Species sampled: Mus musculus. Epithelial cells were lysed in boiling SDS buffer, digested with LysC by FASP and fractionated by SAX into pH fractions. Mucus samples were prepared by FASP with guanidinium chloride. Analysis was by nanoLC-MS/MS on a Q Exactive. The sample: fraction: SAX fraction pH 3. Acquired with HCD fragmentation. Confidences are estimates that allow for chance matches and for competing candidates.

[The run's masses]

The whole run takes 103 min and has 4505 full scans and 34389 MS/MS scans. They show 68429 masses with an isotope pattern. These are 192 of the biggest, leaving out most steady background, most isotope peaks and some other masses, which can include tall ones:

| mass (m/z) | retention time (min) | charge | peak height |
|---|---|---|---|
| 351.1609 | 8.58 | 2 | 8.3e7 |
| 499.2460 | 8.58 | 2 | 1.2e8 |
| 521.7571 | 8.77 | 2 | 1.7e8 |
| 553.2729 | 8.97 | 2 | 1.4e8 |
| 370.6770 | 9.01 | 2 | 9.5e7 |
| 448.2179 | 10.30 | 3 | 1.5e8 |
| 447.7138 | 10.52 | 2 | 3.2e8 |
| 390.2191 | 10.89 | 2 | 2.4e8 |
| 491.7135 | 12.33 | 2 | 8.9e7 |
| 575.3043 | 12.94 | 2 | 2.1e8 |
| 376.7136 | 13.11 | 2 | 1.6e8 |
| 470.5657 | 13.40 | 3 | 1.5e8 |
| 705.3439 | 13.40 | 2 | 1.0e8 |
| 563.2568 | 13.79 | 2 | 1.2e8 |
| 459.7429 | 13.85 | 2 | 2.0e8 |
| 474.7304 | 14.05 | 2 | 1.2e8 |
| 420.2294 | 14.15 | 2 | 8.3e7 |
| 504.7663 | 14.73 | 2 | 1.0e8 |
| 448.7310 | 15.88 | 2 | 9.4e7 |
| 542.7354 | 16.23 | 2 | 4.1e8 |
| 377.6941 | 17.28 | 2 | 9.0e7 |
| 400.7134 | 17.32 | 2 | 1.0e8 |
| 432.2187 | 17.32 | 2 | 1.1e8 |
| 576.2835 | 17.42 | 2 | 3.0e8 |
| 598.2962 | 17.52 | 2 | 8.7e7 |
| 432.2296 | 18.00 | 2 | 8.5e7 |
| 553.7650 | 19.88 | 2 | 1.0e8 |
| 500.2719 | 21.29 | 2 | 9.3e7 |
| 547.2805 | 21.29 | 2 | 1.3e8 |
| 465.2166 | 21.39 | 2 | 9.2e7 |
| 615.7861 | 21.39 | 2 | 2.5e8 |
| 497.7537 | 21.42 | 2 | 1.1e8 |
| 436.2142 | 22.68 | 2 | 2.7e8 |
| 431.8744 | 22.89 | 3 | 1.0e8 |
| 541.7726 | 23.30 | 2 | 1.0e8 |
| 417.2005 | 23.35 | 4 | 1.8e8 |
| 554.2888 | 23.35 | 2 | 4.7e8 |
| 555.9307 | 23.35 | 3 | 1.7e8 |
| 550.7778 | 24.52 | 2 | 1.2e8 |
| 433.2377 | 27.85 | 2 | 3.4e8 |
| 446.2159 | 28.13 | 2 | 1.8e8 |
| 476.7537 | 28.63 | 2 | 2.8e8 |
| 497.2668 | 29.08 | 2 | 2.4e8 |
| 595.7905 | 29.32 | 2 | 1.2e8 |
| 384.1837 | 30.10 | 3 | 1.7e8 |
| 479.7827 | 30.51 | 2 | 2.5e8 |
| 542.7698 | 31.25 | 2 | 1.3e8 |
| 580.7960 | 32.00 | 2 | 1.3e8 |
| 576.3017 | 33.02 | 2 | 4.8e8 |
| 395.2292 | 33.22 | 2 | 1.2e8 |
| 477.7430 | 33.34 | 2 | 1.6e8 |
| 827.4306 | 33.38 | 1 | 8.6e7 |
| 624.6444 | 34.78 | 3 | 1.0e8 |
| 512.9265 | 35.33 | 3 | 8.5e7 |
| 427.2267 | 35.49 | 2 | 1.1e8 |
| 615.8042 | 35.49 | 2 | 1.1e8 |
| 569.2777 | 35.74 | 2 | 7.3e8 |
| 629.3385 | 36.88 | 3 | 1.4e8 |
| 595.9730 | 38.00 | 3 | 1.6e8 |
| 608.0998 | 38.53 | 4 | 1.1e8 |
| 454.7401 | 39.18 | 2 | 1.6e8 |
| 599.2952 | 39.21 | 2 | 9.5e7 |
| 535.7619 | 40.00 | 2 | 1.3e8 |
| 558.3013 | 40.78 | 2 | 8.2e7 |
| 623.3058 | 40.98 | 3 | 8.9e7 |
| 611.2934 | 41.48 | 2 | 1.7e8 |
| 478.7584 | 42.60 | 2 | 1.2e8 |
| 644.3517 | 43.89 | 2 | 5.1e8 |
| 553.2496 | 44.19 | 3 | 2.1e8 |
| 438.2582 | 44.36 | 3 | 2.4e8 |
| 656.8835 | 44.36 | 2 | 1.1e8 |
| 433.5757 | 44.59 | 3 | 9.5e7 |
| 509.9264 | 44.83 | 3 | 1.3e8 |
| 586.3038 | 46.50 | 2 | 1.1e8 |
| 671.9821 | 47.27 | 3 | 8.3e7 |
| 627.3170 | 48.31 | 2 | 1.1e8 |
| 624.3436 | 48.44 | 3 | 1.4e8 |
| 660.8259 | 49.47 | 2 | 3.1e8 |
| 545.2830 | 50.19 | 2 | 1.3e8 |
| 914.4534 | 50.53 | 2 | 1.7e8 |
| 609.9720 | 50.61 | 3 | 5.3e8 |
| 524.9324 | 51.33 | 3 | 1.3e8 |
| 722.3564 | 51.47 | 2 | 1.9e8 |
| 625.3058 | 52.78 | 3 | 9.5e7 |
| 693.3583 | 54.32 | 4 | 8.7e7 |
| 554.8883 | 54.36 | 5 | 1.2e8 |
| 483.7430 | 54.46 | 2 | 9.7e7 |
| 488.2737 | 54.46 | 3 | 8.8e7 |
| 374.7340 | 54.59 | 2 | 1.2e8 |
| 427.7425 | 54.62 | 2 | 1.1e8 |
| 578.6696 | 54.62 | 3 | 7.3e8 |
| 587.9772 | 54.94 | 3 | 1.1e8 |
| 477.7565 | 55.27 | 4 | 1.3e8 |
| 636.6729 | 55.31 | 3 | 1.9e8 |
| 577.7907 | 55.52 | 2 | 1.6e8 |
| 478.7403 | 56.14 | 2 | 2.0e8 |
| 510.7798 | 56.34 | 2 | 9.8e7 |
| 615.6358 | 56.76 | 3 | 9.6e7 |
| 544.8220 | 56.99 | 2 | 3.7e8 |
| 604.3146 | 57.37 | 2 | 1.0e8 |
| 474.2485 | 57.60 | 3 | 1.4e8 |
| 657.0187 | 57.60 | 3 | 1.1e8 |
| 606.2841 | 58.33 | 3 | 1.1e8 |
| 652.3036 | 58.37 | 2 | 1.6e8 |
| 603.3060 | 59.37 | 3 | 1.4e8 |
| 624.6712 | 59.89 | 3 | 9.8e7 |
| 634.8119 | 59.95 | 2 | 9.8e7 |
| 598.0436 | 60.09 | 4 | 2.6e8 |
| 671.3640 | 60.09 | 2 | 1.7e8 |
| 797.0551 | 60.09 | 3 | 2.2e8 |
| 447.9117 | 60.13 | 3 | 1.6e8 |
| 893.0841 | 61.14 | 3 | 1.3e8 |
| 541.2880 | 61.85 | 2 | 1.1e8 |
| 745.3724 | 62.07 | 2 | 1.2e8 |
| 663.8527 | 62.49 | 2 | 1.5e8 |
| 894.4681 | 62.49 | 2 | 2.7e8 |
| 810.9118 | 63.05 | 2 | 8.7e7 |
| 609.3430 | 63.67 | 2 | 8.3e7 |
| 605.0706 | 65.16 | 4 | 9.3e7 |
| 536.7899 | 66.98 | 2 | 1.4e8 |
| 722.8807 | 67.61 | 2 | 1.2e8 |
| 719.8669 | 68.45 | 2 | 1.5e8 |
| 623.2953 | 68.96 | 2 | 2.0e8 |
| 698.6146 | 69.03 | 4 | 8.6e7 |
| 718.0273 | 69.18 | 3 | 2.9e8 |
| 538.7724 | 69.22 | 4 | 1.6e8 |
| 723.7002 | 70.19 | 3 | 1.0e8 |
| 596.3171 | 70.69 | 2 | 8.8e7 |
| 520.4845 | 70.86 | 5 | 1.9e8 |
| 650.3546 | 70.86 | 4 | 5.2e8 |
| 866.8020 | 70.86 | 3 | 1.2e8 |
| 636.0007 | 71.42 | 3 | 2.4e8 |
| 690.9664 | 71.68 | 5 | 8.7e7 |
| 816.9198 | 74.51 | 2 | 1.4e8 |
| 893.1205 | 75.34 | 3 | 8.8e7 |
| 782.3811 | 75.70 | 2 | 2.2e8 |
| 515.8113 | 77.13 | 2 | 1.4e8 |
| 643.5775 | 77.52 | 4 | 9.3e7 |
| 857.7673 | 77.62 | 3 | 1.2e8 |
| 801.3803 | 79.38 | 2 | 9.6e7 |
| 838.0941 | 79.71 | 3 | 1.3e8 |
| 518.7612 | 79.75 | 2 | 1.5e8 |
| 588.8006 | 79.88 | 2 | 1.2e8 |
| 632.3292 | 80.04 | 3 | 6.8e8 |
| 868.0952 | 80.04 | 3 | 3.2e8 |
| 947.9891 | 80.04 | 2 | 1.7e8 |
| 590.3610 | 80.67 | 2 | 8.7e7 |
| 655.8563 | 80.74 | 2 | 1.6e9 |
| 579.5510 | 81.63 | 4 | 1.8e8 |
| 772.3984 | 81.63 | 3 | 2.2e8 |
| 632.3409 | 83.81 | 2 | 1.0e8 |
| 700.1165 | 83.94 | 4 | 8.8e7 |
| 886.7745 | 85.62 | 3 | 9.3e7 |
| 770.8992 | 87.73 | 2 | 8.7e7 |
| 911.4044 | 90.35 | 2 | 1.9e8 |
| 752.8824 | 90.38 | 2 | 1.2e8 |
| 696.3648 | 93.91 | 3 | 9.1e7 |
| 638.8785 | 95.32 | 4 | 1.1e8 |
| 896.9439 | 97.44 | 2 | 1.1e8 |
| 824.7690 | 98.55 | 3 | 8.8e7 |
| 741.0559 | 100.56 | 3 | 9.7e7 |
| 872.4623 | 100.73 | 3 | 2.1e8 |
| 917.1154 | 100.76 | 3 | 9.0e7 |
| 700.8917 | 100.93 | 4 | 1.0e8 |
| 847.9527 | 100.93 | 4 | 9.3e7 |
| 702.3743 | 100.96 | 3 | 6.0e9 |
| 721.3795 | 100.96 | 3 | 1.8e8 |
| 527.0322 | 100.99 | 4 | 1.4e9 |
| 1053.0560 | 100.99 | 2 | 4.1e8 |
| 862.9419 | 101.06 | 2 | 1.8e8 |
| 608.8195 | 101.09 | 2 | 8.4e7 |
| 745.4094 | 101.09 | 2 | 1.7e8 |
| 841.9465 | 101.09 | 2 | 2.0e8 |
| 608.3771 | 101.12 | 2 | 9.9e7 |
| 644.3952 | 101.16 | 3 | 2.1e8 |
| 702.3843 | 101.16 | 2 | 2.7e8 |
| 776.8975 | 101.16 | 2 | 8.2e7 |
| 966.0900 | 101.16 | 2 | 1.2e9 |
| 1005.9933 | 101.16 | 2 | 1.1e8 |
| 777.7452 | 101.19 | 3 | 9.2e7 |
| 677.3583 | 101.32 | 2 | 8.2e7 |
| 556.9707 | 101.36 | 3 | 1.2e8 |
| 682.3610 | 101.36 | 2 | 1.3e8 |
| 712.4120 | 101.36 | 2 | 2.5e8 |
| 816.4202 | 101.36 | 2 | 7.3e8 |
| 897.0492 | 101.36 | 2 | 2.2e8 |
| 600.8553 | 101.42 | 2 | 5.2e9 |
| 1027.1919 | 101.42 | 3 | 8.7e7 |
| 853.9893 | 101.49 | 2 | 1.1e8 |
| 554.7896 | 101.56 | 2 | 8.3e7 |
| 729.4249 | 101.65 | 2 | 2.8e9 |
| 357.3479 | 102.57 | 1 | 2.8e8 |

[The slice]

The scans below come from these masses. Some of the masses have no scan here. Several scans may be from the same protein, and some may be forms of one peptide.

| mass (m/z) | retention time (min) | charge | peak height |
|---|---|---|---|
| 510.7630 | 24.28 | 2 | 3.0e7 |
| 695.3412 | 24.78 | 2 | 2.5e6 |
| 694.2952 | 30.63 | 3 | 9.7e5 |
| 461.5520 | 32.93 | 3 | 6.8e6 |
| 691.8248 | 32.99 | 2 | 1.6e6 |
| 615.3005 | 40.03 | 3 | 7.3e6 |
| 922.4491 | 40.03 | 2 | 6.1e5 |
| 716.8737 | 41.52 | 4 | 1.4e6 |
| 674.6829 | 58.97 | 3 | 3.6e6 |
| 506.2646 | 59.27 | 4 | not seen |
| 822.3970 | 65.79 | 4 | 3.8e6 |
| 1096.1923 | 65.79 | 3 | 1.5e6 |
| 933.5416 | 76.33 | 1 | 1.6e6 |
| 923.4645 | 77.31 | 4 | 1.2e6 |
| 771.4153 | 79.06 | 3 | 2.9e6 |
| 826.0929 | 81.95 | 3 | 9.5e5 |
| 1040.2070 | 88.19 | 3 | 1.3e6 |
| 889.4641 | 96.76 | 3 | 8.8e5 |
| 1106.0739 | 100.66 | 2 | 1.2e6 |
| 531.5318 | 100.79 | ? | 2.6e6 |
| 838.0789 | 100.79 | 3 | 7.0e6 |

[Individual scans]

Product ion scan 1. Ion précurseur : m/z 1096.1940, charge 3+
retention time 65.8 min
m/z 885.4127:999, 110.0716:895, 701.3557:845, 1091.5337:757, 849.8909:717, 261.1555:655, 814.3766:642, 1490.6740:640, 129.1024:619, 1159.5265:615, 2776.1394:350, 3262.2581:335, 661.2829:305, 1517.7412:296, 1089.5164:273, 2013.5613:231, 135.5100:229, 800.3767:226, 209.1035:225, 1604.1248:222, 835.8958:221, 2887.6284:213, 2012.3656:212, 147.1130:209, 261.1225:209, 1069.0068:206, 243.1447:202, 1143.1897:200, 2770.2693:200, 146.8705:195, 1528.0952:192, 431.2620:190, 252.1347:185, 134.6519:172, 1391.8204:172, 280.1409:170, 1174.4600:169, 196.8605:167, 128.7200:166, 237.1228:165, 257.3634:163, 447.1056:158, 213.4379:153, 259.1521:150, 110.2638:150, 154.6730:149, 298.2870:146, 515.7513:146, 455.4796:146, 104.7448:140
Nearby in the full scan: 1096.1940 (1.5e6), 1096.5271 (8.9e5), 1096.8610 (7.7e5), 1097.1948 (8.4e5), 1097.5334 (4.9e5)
Fragment assignments:
m/z 147.1130: y1 +K
m/z 261.1555: y2 +N
m/z 431.2620: y4 +AV
m/z 1091.5337: y10
m/z 1517.7412: y14
m/z 237.1228: b5^2
m/z 701.3557: b7 +ID
m/z 515.7513: b10^2 +SNQ
m/z 1159.5265: b11 +E
m/z 1490.6740: b14 +PYA
m/z 814.3766: b15^2 +H
m/z 849.8909: b16^2 +A
m/z 885.4127: b17^2 +A
m/z 129.1024: y1-18
m/z 243.1447: y2-18
m/z 1089.5164: b21-18^2
m/z 209.1035: internal AH
m/z 261.1225: internal PY
m/z 280.1409: internal AHA
m/z 661.2829: internal PATFED
m/z 110.0716: Imm-H
Candidate: GRTASIDSNQEPYAHAAPESIPATFEDAVNK (90%)
From: NAD-dependent malic enzyme, mitochondrial (Me2, Q99KE1)

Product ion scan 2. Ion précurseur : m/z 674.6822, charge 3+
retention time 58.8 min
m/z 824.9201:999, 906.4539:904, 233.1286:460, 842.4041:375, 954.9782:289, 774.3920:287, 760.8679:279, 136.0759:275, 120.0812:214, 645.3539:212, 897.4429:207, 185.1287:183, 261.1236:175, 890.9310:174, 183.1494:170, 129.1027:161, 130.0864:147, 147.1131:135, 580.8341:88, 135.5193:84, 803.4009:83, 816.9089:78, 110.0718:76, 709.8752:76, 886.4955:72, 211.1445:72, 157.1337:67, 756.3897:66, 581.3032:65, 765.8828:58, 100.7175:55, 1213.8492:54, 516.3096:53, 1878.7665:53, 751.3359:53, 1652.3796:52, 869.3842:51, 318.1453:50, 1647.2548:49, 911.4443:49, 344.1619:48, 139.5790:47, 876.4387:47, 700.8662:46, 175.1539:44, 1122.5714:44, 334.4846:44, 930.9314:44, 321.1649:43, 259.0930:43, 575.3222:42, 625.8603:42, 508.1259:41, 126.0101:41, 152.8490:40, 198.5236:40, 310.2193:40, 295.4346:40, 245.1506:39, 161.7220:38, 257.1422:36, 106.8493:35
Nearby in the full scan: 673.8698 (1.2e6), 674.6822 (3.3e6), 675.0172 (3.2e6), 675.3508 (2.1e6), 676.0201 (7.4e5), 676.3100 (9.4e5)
Fragment assignments:
m/z 147.1131: y1 +K
m/z 139.5790: y2^2 +M
m/z 516.3096: y8^2
m/z 580.8341: y9^2 +E
m/z 645.3539: y10^2 +E
m/z 709.8752: y11^2 +E
m/z 774.3920: y12^2 +E
m/z 824.9201: y13^2 +T
m/z 906.4539: y14^2 +Y
m/z 954.9782: y15^2 +P
m/z 211.1445: b2 +LP
m/z 129.1027: y1-18
m/z 130.0864: y1-17
m/z 261.1236: y2-17
m/z 700.8662: y11-18^2
m/z 765.8828: y12-17^2
m/z 897.4429: y14-18^2
m/z 183.1494: a2
m/z 259.0930: internal EE
m/z 136.0759: Imm-Y
Candidate: LPYTEEEEQLSRRIMK (99%)
From: Pyrethroid hydrolase Ces2e (Ces2e, Q8BK48)

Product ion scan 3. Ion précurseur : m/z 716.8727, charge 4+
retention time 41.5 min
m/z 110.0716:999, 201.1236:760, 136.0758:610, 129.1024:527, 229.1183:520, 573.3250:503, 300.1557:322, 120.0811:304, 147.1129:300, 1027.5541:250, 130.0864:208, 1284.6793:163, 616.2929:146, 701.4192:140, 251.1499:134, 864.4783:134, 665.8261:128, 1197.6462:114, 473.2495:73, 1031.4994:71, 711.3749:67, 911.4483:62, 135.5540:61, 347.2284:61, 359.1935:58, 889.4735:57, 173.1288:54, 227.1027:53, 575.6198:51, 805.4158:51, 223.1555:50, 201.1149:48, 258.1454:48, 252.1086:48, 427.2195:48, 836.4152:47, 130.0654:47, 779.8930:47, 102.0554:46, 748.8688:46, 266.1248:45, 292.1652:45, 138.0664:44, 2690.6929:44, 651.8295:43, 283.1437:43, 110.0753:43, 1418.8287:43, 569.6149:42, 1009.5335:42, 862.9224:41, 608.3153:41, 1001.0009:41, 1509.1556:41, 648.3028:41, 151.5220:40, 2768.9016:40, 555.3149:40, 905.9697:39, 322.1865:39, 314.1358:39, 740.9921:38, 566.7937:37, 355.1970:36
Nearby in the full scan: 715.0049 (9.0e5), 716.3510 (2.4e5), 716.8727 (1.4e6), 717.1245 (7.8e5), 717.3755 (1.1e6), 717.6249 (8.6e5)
Fragment assignments:
m/z 147.1129: y1 +K
m/z 347.2284: y3 +SL
m/z 573.3250: y5 +PE
m/z 701.4192: y6 +K
m/z 864.4783: y7 +Y
m/z 1027.5541: y8 +Y
m/z 1197.6462: y10 +GI
m/z 1284.6793: y11 +S
m/z 711.3749: y12^2 +H
m/z 889.4735: y16^2
m/z 229.1183: b2 +DL
m/z 300.1557: b3 +A
m/z 836.4152: b8
m/z 616.2929: b12^2
m/z 665.8261: b13^2 +V
m/z 862.9224: b17^2
m/z 575.6198: b17^3
m/z 1001.0009: b19^2 +IY
m/z 129.1024: y1-18
m/z 130.0864: y1-17
m/z 555.3149: y5-18
m/z 1009.5335: y8-18
m/z 201.1236: a2
m/z 223.1555: internal LH-28
m/z 227.1027: internal PE
m/z 251.1499: internal LH
m/z 252.1086: internal HN
m/z 258.1454: internal SGI
m/z 266.1248: internal HQ
m/z 292.1652: internal YK
m/z 314.1358: internal PES
m/z 322.1865: internal ALH
m/z 355.1970: internal KPE
m/z 427.2195: internal PESL
m/z 102.0554: Imm-E
m/z 110.0716: Imm-H
m/z 136.0758: Imm-Y
Candidate: DLALHQTGHNSGVIHSGIYYKPESLK (99%)
From: L-2-hydroxyglutarate dehydrogenase, mitochondrial (L2hgdh, Q91YP0)

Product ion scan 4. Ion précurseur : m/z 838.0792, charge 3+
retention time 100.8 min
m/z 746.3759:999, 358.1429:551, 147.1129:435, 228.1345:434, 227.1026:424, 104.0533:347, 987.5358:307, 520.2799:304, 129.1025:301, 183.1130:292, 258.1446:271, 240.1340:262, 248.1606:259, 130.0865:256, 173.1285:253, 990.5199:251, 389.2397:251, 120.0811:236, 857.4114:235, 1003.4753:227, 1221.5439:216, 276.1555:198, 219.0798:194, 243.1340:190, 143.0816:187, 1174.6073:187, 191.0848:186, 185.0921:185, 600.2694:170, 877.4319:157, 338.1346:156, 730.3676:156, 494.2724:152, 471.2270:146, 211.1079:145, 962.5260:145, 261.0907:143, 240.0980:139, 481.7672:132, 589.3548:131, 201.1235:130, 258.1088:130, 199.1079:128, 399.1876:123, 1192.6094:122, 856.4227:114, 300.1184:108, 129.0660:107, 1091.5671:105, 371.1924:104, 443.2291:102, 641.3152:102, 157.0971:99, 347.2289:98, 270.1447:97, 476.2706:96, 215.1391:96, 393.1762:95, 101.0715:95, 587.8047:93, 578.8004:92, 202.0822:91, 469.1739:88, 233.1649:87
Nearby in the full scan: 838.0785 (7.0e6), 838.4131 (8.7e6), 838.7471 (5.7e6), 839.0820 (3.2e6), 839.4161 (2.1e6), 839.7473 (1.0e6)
Fragment assignments:
m/z 147.1129: y1 +K
m/z 276.1555: y2 +E
m/z 389.2397: y3 +L
m/z 520.2799: y4 +M
m/z 746.3759: y6 +PE
m/z 1003.4753: y8 +EQ
m/z 1221.5439: y10 +SM
m/z 258.1446: b3 +GSI
m/z 443.2291: b5 +NA
m/z 730.3676: b7 +MR
m/z 877.4319: b8 +F
m/z 990.5199: b9 +L
m/z 1091.5671: b10 +T
m/z 1192.6094: b11 +T
m/z 129.1025: y1-18
m/z 130.0865: y1-17
m/z 856.4227: y7-18
m/z 857.4114: y7-17
m/z 240.1340: b3-18
m/z 1174.6073: b11-18
m/z 587.8047: b11-18^2
m/z 962.5260: a9
m/z 173.1285: internal SI-28
m/z 183.1130: internal SI-18
m/z 191.0848: internal SM-28
m/z 199.1079: internal PE-28
m/z 201.1235: internal SI
m/z 215.1391: internal LT
m/z 219.0798: internal SM
m/z 227.1026: internal PE
m/z 228.1345: internal IN
m/z 240.0980: internal EQ-18
m/z 243.1340: internal LE
m/z 258.1088: internal EQ
m/z 261.0907: internal ME
m/z 358.1429: internal PEM
m/z 471.2270: internal PEML
m/z 600.2694: internal PEMLE
m/z 101.0715: Imm-Q
m/z 104.0533: Imm-M
m/z 120.0811: Imm-F
Candidate: GSINAMRFLTTVSMEQPEMLEK (99%)
From: Glutathione S-transferase kappa 1 (Gstk1, Q9DCM2)

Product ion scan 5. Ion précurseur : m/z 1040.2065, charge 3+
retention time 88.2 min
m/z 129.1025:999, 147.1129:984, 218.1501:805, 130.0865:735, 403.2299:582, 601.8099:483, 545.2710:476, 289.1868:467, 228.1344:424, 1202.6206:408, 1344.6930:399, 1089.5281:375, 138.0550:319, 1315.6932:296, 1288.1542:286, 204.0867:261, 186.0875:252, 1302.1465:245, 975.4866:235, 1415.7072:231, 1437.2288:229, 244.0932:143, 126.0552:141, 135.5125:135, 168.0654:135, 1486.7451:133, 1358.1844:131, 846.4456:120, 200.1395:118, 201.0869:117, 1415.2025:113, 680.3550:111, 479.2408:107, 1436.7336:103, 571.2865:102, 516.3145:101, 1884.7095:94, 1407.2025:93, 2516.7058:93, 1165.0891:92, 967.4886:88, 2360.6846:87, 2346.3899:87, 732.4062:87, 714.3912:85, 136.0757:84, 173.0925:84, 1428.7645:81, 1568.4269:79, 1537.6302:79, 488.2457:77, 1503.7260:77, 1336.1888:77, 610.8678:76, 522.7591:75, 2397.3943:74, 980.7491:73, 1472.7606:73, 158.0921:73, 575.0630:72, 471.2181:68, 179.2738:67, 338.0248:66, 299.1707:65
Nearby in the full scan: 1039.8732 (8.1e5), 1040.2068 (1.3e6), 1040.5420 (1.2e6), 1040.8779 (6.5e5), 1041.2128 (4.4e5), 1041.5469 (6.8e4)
Fragment assignments:
m/z 147.1129: y1 +K
m/z 218.1501: y2 +A
m/z 289.1868: y3 +A
m/z 403.2299: y4 +N
m/z 516.3145: y5 +I
m/z 680.3550: y12^2
m/z 201.0869: b2 +EA
m/z 732.4062: b6
m/z 846.4456: b7 +N
m/z 975.4866: b8 +E
m/z 488.2457: b8^2
m/z 1089.5281: b9 +N
m/z 545.2710: b9^2
m/z 1202.6206: b10 +L
m/z 601.8099: b10^2
m/z 1315.6932: b11 +I
m/z 1428.7645: b12 +I
m/z 1165.0891: b20^2
m/z 1358.1844: b23^2 +C(cam)LI
m/z 1415.2025: b24^2 +N
m/z 129.1025: y1-18
m/z 130.0865: y1-17
m/z 200.1395: y2-18
m/z 714.3912: b6-18
m/z 479.2408: b8-18^2
m/z 173.0925: a2
m/z 158.0921: internal NA-28
m/z 186.0875: internal NA
m/z 228.1344: internal IN
m/z 244.0932: internal NE
m/z 299.1707: internal INA
m/z 471.2181: internal INEN
m/z 136.0757: Imm-Y
m/z 1415.7072: b24^2+i
Candidate: EAVRYINENLIINTDELGRDC(cam)LINAAK isolated at M+1 (95%)
From: T-complex protein 1 subunit alpha (Tcp1, P11983)

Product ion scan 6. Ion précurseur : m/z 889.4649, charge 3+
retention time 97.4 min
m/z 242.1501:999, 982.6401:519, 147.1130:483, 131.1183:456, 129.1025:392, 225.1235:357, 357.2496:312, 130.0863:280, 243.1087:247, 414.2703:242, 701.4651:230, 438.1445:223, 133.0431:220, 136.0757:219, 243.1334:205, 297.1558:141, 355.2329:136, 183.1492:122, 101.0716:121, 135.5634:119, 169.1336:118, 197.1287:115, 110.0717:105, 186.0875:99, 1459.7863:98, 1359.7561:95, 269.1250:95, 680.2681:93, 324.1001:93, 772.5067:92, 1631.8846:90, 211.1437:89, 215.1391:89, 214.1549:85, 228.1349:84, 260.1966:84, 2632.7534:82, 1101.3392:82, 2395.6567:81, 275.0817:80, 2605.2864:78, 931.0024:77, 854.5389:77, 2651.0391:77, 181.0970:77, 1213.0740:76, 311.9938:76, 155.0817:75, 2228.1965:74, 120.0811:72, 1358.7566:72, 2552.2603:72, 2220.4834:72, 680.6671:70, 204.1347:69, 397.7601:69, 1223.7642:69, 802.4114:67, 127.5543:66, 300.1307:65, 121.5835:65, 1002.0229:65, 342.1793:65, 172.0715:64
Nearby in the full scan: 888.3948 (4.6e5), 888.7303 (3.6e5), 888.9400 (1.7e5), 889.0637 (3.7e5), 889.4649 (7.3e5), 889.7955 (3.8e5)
Fragment assignments:
m/z 147.1130: y1 +K
m/z 701.4651: y6
m/z 772.5067: y7 +A
m/z 982.6401: y9 +PL
m/z 1358.7566: y12 +SC(cam)E
m/z 1459.7863: y13 +T
m/z 1631.8846: y15 +TA
m/z 2552.2603: y22
m/z 242.1501: b2 +LQ
m/z 355.2329: b3 +L
m/z 129.1025: y1-18
m/z 130.0863: y1-17
m/z 225.1235: b2-17
m/z 214.1549: a2
m/z 438.1445: internal YC(cam)N
m/z 101.0716: Imm-Q
m/z 133.0431: Imm-C(cam)
m/z 136.0757: Imm-Y
m/z 1359.7561: y12+i
Candidate: LQLEYC(cam)NLTATSC(cam)EPLASVLRVK isolated at M+1 (90%)
From: Ribonuclease inhibitor (Rnh1, Q91VI7)

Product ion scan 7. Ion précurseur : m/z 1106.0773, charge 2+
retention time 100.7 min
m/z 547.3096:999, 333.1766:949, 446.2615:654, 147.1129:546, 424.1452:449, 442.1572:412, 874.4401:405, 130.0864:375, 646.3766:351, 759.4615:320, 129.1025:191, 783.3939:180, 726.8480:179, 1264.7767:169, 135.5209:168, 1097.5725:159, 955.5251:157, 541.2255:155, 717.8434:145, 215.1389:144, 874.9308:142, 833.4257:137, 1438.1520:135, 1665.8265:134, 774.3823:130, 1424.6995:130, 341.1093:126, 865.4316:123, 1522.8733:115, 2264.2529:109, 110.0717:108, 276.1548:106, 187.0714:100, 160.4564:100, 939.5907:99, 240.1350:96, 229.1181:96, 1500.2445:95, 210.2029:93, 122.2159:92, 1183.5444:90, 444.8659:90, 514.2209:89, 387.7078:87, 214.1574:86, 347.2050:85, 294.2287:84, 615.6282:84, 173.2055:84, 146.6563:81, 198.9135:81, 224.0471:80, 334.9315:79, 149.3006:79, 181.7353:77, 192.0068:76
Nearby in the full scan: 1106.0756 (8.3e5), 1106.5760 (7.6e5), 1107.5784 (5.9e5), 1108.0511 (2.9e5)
Fragment assignments:
m/z 147.1129: y1 +K
m/z 276.1548: y2 +E
m/z 333.1766: y3 +G
m/z 446.2615: y4 +L
m/z 547.3096: y5 +T
m/z 646.3766: y6 +V
m/z 759.4615: y7 +L
m/z 1264.7767: y11
m/z 955.5251: y18^2
m/z 187.0714: b2 +EG
m/z 726.8480: b14^2
m/z 783.3939: b15^2 +L
m/z 129.1025: y1-18
m/z 130.0864: y1-17
m/z 341.1093: b4-18
m/z 442.1572: b5-18
m/z 541.2255: b6-18
m/z 717.8434: b14-18^2
m/z 774.3823: b15-18^2
m/z 874.4401: b17-18^2
m/z 874.9308: b17-17^2
m/z 1097.5725: precursor-17^2
m/z 215.1389: internal TL
m/z 110.0717: Imm-H
Candidate: EGN(deam)GTVMGAEIRHVLVTLGEK (40%); other (60%)
From: Myosin light polypeptide 6 (Myl6, Q60605), if the peptide is right

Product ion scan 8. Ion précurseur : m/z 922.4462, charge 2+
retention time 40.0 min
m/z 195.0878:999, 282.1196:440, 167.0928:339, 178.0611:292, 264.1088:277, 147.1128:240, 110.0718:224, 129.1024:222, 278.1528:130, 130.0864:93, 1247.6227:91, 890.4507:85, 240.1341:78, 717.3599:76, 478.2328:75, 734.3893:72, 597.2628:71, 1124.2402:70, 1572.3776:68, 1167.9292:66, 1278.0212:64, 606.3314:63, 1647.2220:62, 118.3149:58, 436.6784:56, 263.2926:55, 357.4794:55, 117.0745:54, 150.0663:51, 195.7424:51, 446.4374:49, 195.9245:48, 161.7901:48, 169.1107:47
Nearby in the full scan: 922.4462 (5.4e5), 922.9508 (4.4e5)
Fragment assignments:
m/z 147.1128: y1 +K
m/z 278.1528: y2 +M
m/z 478.2328: y4 +AE
m/z 606.3314: y5 +K
m/z 734.3893: y6 +Q
m/z 1247.6227: y11
m/z 195.0878: b2 +GH
m/z 282.1196: b3 +S
m/z 597.2628: b6 +LSD
m/z 129.1024: y1-18
m/z 130.0864: y1-17
m/z 717.3599: y6-17
m/z 264.1088: b3-18
m/z 167.0928: a2
m/z 110.0718: Imm-H
Candidate: GHSLSDGLDEVQKAEMK (99%)
From: Metaxin-2 (Mtx2, O88441)

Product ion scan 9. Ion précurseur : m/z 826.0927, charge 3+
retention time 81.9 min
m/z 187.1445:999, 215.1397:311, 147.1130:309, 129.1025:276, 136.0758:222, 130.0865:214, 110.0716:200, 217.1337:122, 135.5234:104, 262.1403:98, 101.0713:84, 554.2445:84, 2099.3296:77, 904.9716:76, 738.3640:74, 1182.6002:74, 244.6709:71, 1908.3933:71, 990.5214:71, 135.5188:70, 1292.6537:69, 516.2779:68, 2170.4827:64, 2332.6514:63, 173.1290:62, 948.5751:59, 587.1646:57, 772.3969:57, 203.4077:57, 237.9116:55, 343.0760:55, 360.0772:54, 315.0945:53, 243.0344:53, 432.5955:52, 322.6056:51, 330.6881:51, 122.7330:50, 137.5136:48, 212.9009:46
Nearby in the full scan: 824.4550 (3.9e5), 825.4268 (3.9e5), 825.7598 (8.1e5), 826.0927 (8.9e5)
Fragment assignments:
m/z 147.1130: y1 +K
m/z 262.1403: y2 +D
m/z 554.2445: y4 +YE
m/z 738.3640: y6 +AI
m/z 1182.6002: y10
m/z 215.1397: b2 +TI
m/z 1292.6537: b11
m/z 129.1025: y1-18
m/z 130.0865: y1-17
m/z 187.1445: a2
m/z 516.2779: internal PFSLA
m/z 110.0716: Imm-H
m/z 136.0758: Imm-Y
Candidate: TILEDENRLAHPFSLAIYEDK isolated at M+2 (90%)
From: Low-density lipoprotein receptor (Ldlr, P35951)

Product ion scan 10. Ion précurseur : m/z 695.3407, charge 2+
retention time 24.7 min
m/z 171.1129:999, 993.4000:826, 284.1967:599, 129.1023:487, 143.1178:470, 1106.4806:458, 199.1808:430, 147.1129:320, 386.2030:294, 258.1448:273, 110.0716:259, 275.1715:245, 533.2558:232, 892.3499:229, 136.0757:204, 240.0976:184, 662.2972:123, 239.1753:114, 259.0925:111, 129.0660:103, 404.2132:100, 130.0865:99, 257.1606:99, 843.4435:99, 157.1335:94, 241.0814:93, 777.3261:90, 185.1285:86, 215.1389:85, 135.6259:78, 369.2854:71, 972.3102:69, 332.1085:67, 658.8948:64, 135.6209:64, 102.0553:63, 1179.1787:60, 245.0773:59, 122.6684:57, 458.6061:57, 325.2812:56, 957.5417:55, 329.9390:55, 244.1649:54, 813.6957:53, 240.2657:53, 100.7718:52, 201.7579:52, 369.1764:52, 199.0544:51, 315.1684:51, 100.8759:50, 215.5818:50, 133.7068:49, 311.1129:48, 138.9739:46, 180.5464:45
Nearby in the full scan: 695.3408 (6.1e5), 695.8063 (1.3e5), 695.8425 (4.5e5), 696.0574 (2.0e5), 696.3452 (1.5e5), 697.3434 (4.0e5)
Fragment assignments:
m/z 147.1129: y1 +K
m/z 275.1715: y2 +Q
m/z 404.2132: y3 +E
m/z 533.2558: y4 +E
m/z 662.2972: y5 +E
m/z 777.3261: y6 +D
m/z 892.3499: y7 +D
m/z 993.4000: y8 +T
m/z 1106.4806: y9 +L
m/z 171.1129: b2 +VA
m/z 284.1967: b3 +I
m/z 129.1023: y1-18
m/z 130.0865: y1-17
m/z 257.1606: y2-18
m/z 258.1448: y2-17
m/z 386.2030: y3-18
m/z 143.1178: a2
m/z 157.1335: internal AI-28
m/z 185.1285: internal AI
m/z 215.1389: internal LT
m/z 241.0814: internal EE-18
m/z 245.0773: internal DE
m/z 259.0925: internal EE
m/z 332.1085: internal TDD
m/z 102.0553: Imm-E
Candidate: VAILTDDEEEQK (99%)
From: Major facilitator superfamily domain-containing protein 6 (Mfsd6, Q8CBH5)

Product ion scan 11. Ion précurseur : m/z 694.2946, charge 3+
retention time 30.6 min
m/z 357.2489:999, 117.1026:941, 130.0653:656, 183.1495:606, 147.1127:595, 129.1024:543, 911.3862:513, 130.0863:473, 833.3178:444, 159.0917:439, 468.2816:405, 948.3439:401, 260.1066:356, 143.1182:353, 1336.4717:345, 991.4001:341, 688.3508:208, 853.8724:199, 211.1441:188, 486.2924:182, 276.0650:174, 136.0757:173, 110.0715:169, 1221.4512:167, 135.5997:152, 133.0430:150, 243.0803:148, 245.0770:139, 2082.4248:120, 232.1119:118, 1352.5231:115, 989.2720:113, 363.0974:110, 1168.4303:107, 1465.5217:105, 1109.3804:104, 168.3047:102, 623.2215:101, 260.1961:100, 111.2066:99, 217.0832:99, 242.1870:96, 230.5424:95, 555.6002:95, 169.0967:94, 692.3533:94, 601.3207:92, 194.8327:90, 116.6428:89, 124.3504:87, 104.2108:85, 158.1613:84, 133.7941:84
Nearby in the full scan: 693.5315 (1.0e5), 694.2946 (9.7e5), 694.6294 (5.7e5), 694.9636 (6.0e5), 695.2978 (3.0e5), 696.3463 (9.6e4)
Fragment assignments:
m/z 147.1127: y1 +K
m/z 260.1961: y2 +I
m/z 357.2489: y3 +P
m/z 486.2924: y4 +E
m/z 601.3207: y5 +D
m/z 688.3508: y6 +S
m/z 853.8724: y14^2
m/z 911.3862: y15^2 +D
m/z 991.4001: y16^2 +C(cam)
m/z 260.1066: b2 +VC(cam)
m/z 129.1024: y1-18
m/z 130.0863: y1-17
m/z 242.1870: y2-18
m/z 468.2816: y4-18
m/z 232.1119: a2
m/z 363.0974: internal C(cam)DS
m/z 133.0430: Imm-C(cam)
m/z 159.0917: Imm-W
Candidate: VC(cam)DSARDC(cam)QDWSDEPIK (99%)
From: Low-density lipoprotein receptor (Ldlr, P35951)

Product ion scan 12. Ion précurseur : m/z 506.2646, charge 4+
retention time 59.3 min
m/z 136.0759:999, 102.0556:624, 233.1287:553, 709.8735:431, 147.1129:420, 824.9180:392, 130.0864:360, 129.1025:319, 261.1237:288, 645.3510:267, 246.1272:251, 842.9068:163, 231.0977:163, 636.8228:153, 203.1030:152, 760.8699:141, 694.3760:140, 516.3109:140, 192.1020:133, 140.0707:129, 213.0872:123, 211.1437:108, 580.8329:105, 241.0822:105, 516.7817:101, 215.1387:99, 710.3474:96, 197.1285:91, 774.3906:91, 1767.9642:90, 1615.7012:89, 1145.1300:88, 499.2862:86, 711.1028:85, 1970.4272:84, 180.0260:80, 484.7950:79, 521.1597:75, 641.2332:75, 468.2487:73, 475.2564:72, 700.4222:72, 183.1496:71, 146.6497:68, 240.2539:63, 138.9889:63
Same neutral mass as scan 2, at another charge and at about the same time. Recurring here: that scan's b2, y1, y8^2, y9^2, y10^2, y11^2, y12^2 and y13^2.
Fragment assignments:
m/z 147.1129: y1 +K
m/z 516.3109: y8^2
m/z 580.8329: y9^2 +E
m/z 645.3510: y10^2 +E
m/z 709.8735: y11^2 +E
m/z 774.3906: y12^2 +E
m/z 824.9180: y13^2 +T
m/z 211.1437: b2 +LP
m/z 475.2564: b4 +YT
m/z 129.1025: y1-18
m/z 130.0864: y1-17
m/z 261.1237: y2-17
m/z 183.1496: a2
m/z 203.1030: internal TE-28
m/z 213.0872: internal TE-18
m/z 231.0977: internal TE
m/z 102.0556: Imm-E
m/z 136.0759: Imm-Y
Candidate: LPYTEEEEQLSRRIMK (99%)
From: Pyrethroid hydrolase Ces2e (Ces2e, Q8BK48)

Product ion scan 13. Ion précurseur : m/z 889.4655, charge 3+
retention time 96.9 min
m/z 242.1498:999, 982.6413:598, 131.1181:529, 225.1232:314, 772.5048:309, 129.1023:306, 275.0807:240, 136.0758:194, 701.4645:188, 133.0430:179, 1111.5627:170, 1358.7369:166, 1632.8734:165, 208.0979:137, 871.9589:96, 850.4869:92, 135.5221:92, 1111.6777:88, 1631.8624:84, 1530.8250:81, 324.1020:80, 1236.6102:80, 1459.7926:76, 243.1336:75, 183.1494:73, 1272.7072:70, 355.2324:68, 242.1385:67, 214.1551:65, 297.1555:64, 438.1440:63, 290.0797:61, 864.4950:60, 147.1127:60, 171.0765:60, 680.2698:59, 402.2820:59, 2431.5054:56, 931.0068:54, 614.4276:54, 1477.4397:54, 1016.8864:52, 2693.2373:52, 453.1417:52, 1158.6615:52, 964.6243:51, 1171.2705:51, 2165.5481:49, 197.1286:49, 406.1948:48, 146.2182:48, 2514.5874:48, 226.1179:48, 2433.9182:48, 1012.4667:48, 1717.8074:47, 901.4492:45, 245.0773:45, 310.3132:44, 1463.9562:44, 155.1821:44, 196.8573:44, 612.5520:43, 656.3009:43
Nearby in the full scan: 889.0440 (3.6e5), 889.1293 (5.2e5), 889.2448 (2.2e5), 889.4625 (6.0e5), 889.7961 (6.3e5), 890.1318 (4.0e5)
Fragment assignments:
m/z 147.1127: y1 +K
m/z 402.2820: y3 +RV
m/z 614.4276: y5 +VL
m/z 701.4645: y6 +S
m/z 772.5048: y7 +A
m/z 982.6413: y9 +PL
m/z 1111.6777: y10 +E
m/z 1358.7369: y12 +SC(cam)
m/z 1459.7926: y13 +T
m/z 1530.8250: y14 +A
m/z 1631.8624: y15 +T
m/z 242.1498: b2 +LQ
m/z 355.2324: b3 +L
m/z 129.1023: y1-18
m/z 964.6243: y9-18
m/z 225.1232: b2-17
m/z 214.1551: a2
m/z 243.1336: internal LE
m/z 275.0807: internal C(cam)N
m/z 290.0797: internal C(cam)E
m/z 324.1020: internal YC(cam)
m/z 406.1948: internal LEY
m/z 438.1440: internal YC(cam)N
m/z 453.1417: internal EYC(cam)
m/z 133.0430: Imm-C(cam)
m/z 136.0758: Imm-Y
m/z 1632.8734: y15+i
Candidate: LQLEYC(cam)NLTATSC(cam)EPLASVLRVK isolated at M+1 (98%)
From: Ribonuclease inhibitor (Rnh1, Q91VI7)

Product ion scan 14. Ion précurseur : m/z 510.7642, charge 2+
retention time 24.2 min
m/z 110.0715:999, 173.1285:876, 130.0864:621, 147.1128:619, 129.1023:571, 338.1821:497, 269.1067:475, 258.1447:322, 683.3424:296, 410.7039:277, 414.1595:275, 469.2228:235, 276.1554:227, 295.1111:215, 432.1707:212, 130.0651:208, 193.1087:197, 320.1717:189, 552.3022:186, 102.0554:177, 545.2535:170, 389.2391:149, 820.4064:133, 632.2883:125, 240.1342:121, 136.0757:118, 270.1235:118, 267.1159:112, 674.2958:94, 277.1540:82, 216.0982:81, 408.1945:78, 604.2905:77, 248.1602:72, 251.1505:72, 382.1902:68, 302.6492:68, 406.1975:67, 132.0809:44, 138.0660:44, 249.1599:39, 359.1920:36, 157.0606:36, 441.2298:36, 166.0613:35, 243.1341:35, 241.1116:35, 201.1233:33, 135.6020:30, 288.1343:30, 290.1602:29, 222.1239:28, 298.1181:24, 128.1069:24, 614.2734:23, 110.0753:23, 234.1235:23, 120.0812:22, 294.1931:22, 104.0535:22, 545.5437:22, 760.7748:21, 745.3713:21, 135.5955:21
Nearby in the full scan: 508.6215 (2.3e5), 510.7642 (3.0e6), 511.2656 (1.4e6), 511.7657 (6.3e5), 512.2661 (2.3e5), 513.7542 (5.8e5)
Fragment assignments:
m/z 147.1128: y1 +K
m/z 276.1554: y2 +E
m/z 389.2391: y3 +L
m/z 552.3022: y4 +Y
m/z 683.3424: y5 +M
m/z 820.4064: y6 +H
m/z 410.7039: y6^2
m/z 201.1233: b2 +SL
m/z 338.1821: b3 +H
m/z 469.2228: b4 +M
m/z 632.2883: b5 +Y
m/z 745.3713: b6 +L
m/z 129.1023: y1-18
m/z 130.0864: y1-17
m/z 258.1447: y2-18
m/z 320.1717: b3-18
m/z 614.2734: b5-18
m/z 173.1285: a2
m/z 441.2298: a4
m/z 604.2905: a5
m/z 241.1116: internal HM-28
m/z 243.1341: internal LE
m/z 249.1599: internal YL-28
m/z 251.1505: internal LH
m/z 267.1159: internal MY-28
m/z 269.1067: internal HM
m/z 277.1540: internal YL
m/z 295.1111: internal MY
m/z 382.1902: internal LHM
m/z 406.1975: internal YLE
m/z 408.1945: internal MYL
m/z 432.1707: internal HMY
m/z 545.2535: internal LHMY
m/z 102.0554: Imm-E
m/z 104.0535: Imm-M
m/z 110.0715: Imm-H
m/z 136.0757: Imm-Y
Candidate: SLHMYLEK (99%)
From: Enoyl-CoA delta isomerase 1, mitochondrial (Eci1, P42125)

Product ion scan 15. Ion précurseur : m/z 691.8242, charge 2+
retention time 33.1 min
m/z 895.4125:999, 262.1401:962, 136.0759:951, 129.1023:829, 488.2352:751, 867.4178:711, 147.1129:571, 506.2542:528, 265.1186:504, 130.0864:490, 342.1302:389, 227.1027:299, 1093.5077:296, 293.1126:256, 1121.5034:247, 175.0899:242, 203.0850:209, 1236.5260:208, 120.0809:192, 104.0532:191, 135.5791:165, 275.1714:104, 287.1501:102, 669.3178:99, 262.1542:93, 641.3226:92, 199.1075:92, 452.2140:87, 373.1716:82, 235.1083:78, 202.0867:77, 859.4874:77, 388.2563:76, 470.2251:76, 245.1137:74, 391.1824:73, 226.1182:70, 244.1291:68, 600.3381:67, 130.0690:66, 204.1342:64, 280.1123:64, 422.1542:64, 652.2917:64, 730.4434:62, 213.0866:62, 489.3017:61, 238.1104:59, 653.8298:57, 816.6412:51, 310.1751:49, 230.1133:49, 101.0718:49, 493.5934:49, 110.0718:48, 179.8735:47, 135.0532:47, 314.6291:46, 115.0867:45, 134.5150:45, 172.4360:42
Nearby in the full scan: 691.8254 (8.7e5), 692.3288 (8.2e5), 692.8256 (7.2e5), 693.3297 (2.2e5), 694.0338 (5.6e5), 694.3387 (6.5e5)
Fragment assignments:
m/z 147.1129: y1 +K
m/z 262.1401: y2 +D
m/z 391.1824: y3 +E
m/z 488.2352: y4 +P
m/z 203.0850: b2 +MA
m/z 506.2542: b4 +FR
m/z 669.3178: b5 +Y
m/z 895.4125: b7 +PE
m/z 1121.5034: b9 +PE
m/z 1236.5260: b10 +D
m/z 129.1023: y1-18
m/z 130.0864: y1-17
m/z 244.1291: y2-18
m/z 245.1137: y2-17
m/z 373.1716: y3-18
m/z 470.2251: y4-18
m/z 652.2917: b5-17
m/z 175.0899: a2
m/z 641.3226: a5
m/z 867.4178: a7
m/z 1093.5077: a9
m/z 199.1075: internal PE-28
m/z 227.1027: internal PE
m/z 342.1302: internal PED
m/z 104.0532: Imm-M
m/z 120.0809: Imm-F
m/z 136.0759: Imm-Y
Candidate: MAFRYPEPEDK (99%)
From: NAD-dependent malic enzyme, mitochondrial (Me2, Q99KE1)

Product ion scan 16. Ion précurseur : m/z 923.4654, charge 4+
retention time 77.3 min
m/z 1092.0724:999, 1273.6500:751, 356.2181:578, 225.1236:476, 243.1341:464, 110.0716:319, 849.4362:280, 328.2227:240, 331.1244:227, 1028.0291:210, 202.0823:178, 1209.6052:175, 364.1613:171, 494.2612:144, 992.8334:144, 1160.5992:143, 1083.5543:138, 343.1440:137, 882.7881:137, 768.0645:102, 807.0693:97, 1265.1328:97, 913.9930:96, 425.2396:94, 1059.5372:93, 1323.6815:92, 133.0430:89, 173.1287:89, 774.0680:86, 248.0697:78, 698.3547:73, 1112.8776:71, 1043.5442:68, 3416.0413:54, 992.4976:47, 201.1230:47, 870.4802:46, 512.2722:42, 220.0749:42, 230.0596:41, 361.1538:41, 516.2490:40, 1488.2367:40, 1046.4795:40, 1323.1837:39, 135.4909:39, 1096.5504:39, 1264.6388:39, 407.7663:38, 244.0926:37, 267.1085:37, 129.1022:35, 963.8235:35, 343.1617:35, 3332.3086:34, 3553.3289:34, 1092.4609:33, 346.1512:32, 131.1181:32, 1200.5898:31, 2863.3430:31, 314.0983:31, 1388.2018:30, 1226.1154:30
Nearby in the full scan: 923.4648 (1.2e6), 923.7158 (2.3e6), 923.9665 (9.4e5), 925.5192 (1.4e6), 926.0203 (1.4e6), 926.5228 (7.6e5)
Fragment assignments:
m/z 407.7663: y6^2
m/z 870.4802: y14^2
m/z 913.9930: y15^2 +S
m/z 1043.5442: y17^2 +C(cam)V
m/z 1092.0724: y18^2 +P
m/z 1160.5992: y19^2 +H
m/z 774.0680: y19^3
m/z 1273.6500: y21^2 +PE
m/z 849.4362: y21^3
m/z 1323.1837: y22^2 +V
m/z 1488.2367: y25^2 +SNE
m/z 992.4976: y25^3
m/z 243.1341: b2 +(ac)-SL
m/z 356.2181: b3 +I
m/z 516.2490: b4 +C(cam)
m/z 1046.4795: b9
m/z 129.1022: y1-18
m/z 1083.5543: y18-17^2
m/z 1264.6388: y21-18^2
m/z 1265.1328: y21-17^2
m/z 225.1236: b2-18
m/z 698.3547: b6-18
m/z 328.2227: a3
m/z 173.1287: internal SI-28
m/z 201.1230: internal SI
m/z 202.0823: internal SN
m/z 220.0749: internal C(cam)S-28
m/z 230.0596: internal C(cam)S-18
m/z 244.0926: internal NE
m/z 248.0697: internal C(cam)S
m/z 267.1085: internal EH
m/z 331.1244: internal SNE
m/z 343.1440: internal IC(cam)S-18
m/z 343.1617: internal NEV
m/z 346.1512: internal PEH-18
m/z 361.1538: internal IC(cam)S
m/z 364.1613: internal PEH
m/z 110.0716: Imm-H
m/z 133.0430: Imm-C(cam)
m/z 992.8334: y25^3+i
m/z 1323.6815: y22^2+i
Candidate: (ac)-SLIC(cam)SISNEVPEHPC(cam)VSPVSNHVYERRLIEK (90%)
From: Pre-mRNA-processing factor 19 (Prpf19, Q99KP6)

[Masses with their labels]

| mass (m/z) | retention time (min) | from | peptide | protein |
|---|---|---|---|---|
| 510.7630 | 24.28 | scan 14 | SLHMYLEK | Eci1 |
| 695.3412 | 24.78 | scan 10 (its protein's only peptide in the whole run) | VAILTDDEEEQK | Mfsd6 (rests on one peptide) |
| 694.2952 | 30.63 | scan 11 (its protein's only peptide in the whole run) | VC(cam)DSARDC(cam)QDWSDEPIK | Ldlr (rests on one peptide) |
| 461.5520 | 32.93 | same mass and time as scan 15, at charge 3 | MAFRYPEPEDK | Me2 |
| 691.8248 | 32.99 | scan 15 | MAFRYPEPEDK | Me2 |
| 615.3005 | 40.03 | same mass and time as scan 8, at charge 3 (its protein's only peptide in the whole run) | GHSLSDGLDEVQKAEMK | Mtx2 (rests on one peptide) |
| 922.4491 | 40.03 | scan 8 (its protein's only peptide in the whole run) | GHSLSDGLDEVQKAEMK | Mtx2 (rests on one peptide) |
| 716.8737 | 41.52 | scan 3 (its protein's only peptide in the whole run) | DLALHQTGHNSGVIHSGIYYKPESLK | L2hgdh (rests on one peptide) |
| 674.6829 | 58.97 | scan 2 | LPYTEEEEQLSRRIMK | Ces2e |
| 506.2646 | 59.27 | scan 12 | LPYTEEEEQLSRRIMK | Ces2e |
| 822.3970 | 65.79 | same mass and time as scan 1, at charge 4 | GRTASIDSNQEPYAHAAPESIPATFEDAVNK | Me2 |
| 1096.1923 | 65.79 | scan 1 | GRTASIDSNQEPYAHAAPESIPATFEDAVNK | Me2 |
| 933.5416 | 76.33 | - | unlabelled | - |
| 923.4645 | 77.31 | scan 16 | (ac)-SLIC(cam)SISNEVPEHPC(cam)VSPVSNHVYERRLIEK | Prpf19 |
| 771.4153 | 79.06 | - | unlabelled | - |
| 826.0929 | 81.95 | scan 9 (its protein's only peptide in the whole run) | TILEDENRLAHPFSLAIYEDK isolated at M+2 | Ldlr (rests on one peptide) |
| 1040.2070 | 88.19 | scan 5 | EAVRYINENLIINTDELGRDC(cam)LINAAK isolated at M+1 | Tcp1 |
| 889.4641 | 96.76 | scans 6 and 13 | LQLEYC(cam)NLTATSC(cam)EPLASVLRVK isolated at M+1 | Rnh1 |
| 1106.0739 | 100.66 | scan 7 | EGN(deam)GTVMGAEIRHVLVTLGEK (only a guess) | Myl6, if the peptide is right |
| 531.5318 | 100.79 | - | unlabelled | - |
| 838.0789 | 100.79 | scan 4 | GSINAMRFLTTVSMEQPEMLEK | Gstk1 |

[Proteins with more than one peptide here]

- Scans 1 and 15: 2 peptides of NAD-dependent malic enzyme, mitochondrial (Me2, Q99KE1). These scans cover residues 353-383 and 539-549 of its 589 residues.
- Scans 9 and 11: 2 peptides of Low-density lipoprotein receptor (Ldlr, P35951). These scans cover residues 296-312 and 597-617 of its 862 residues.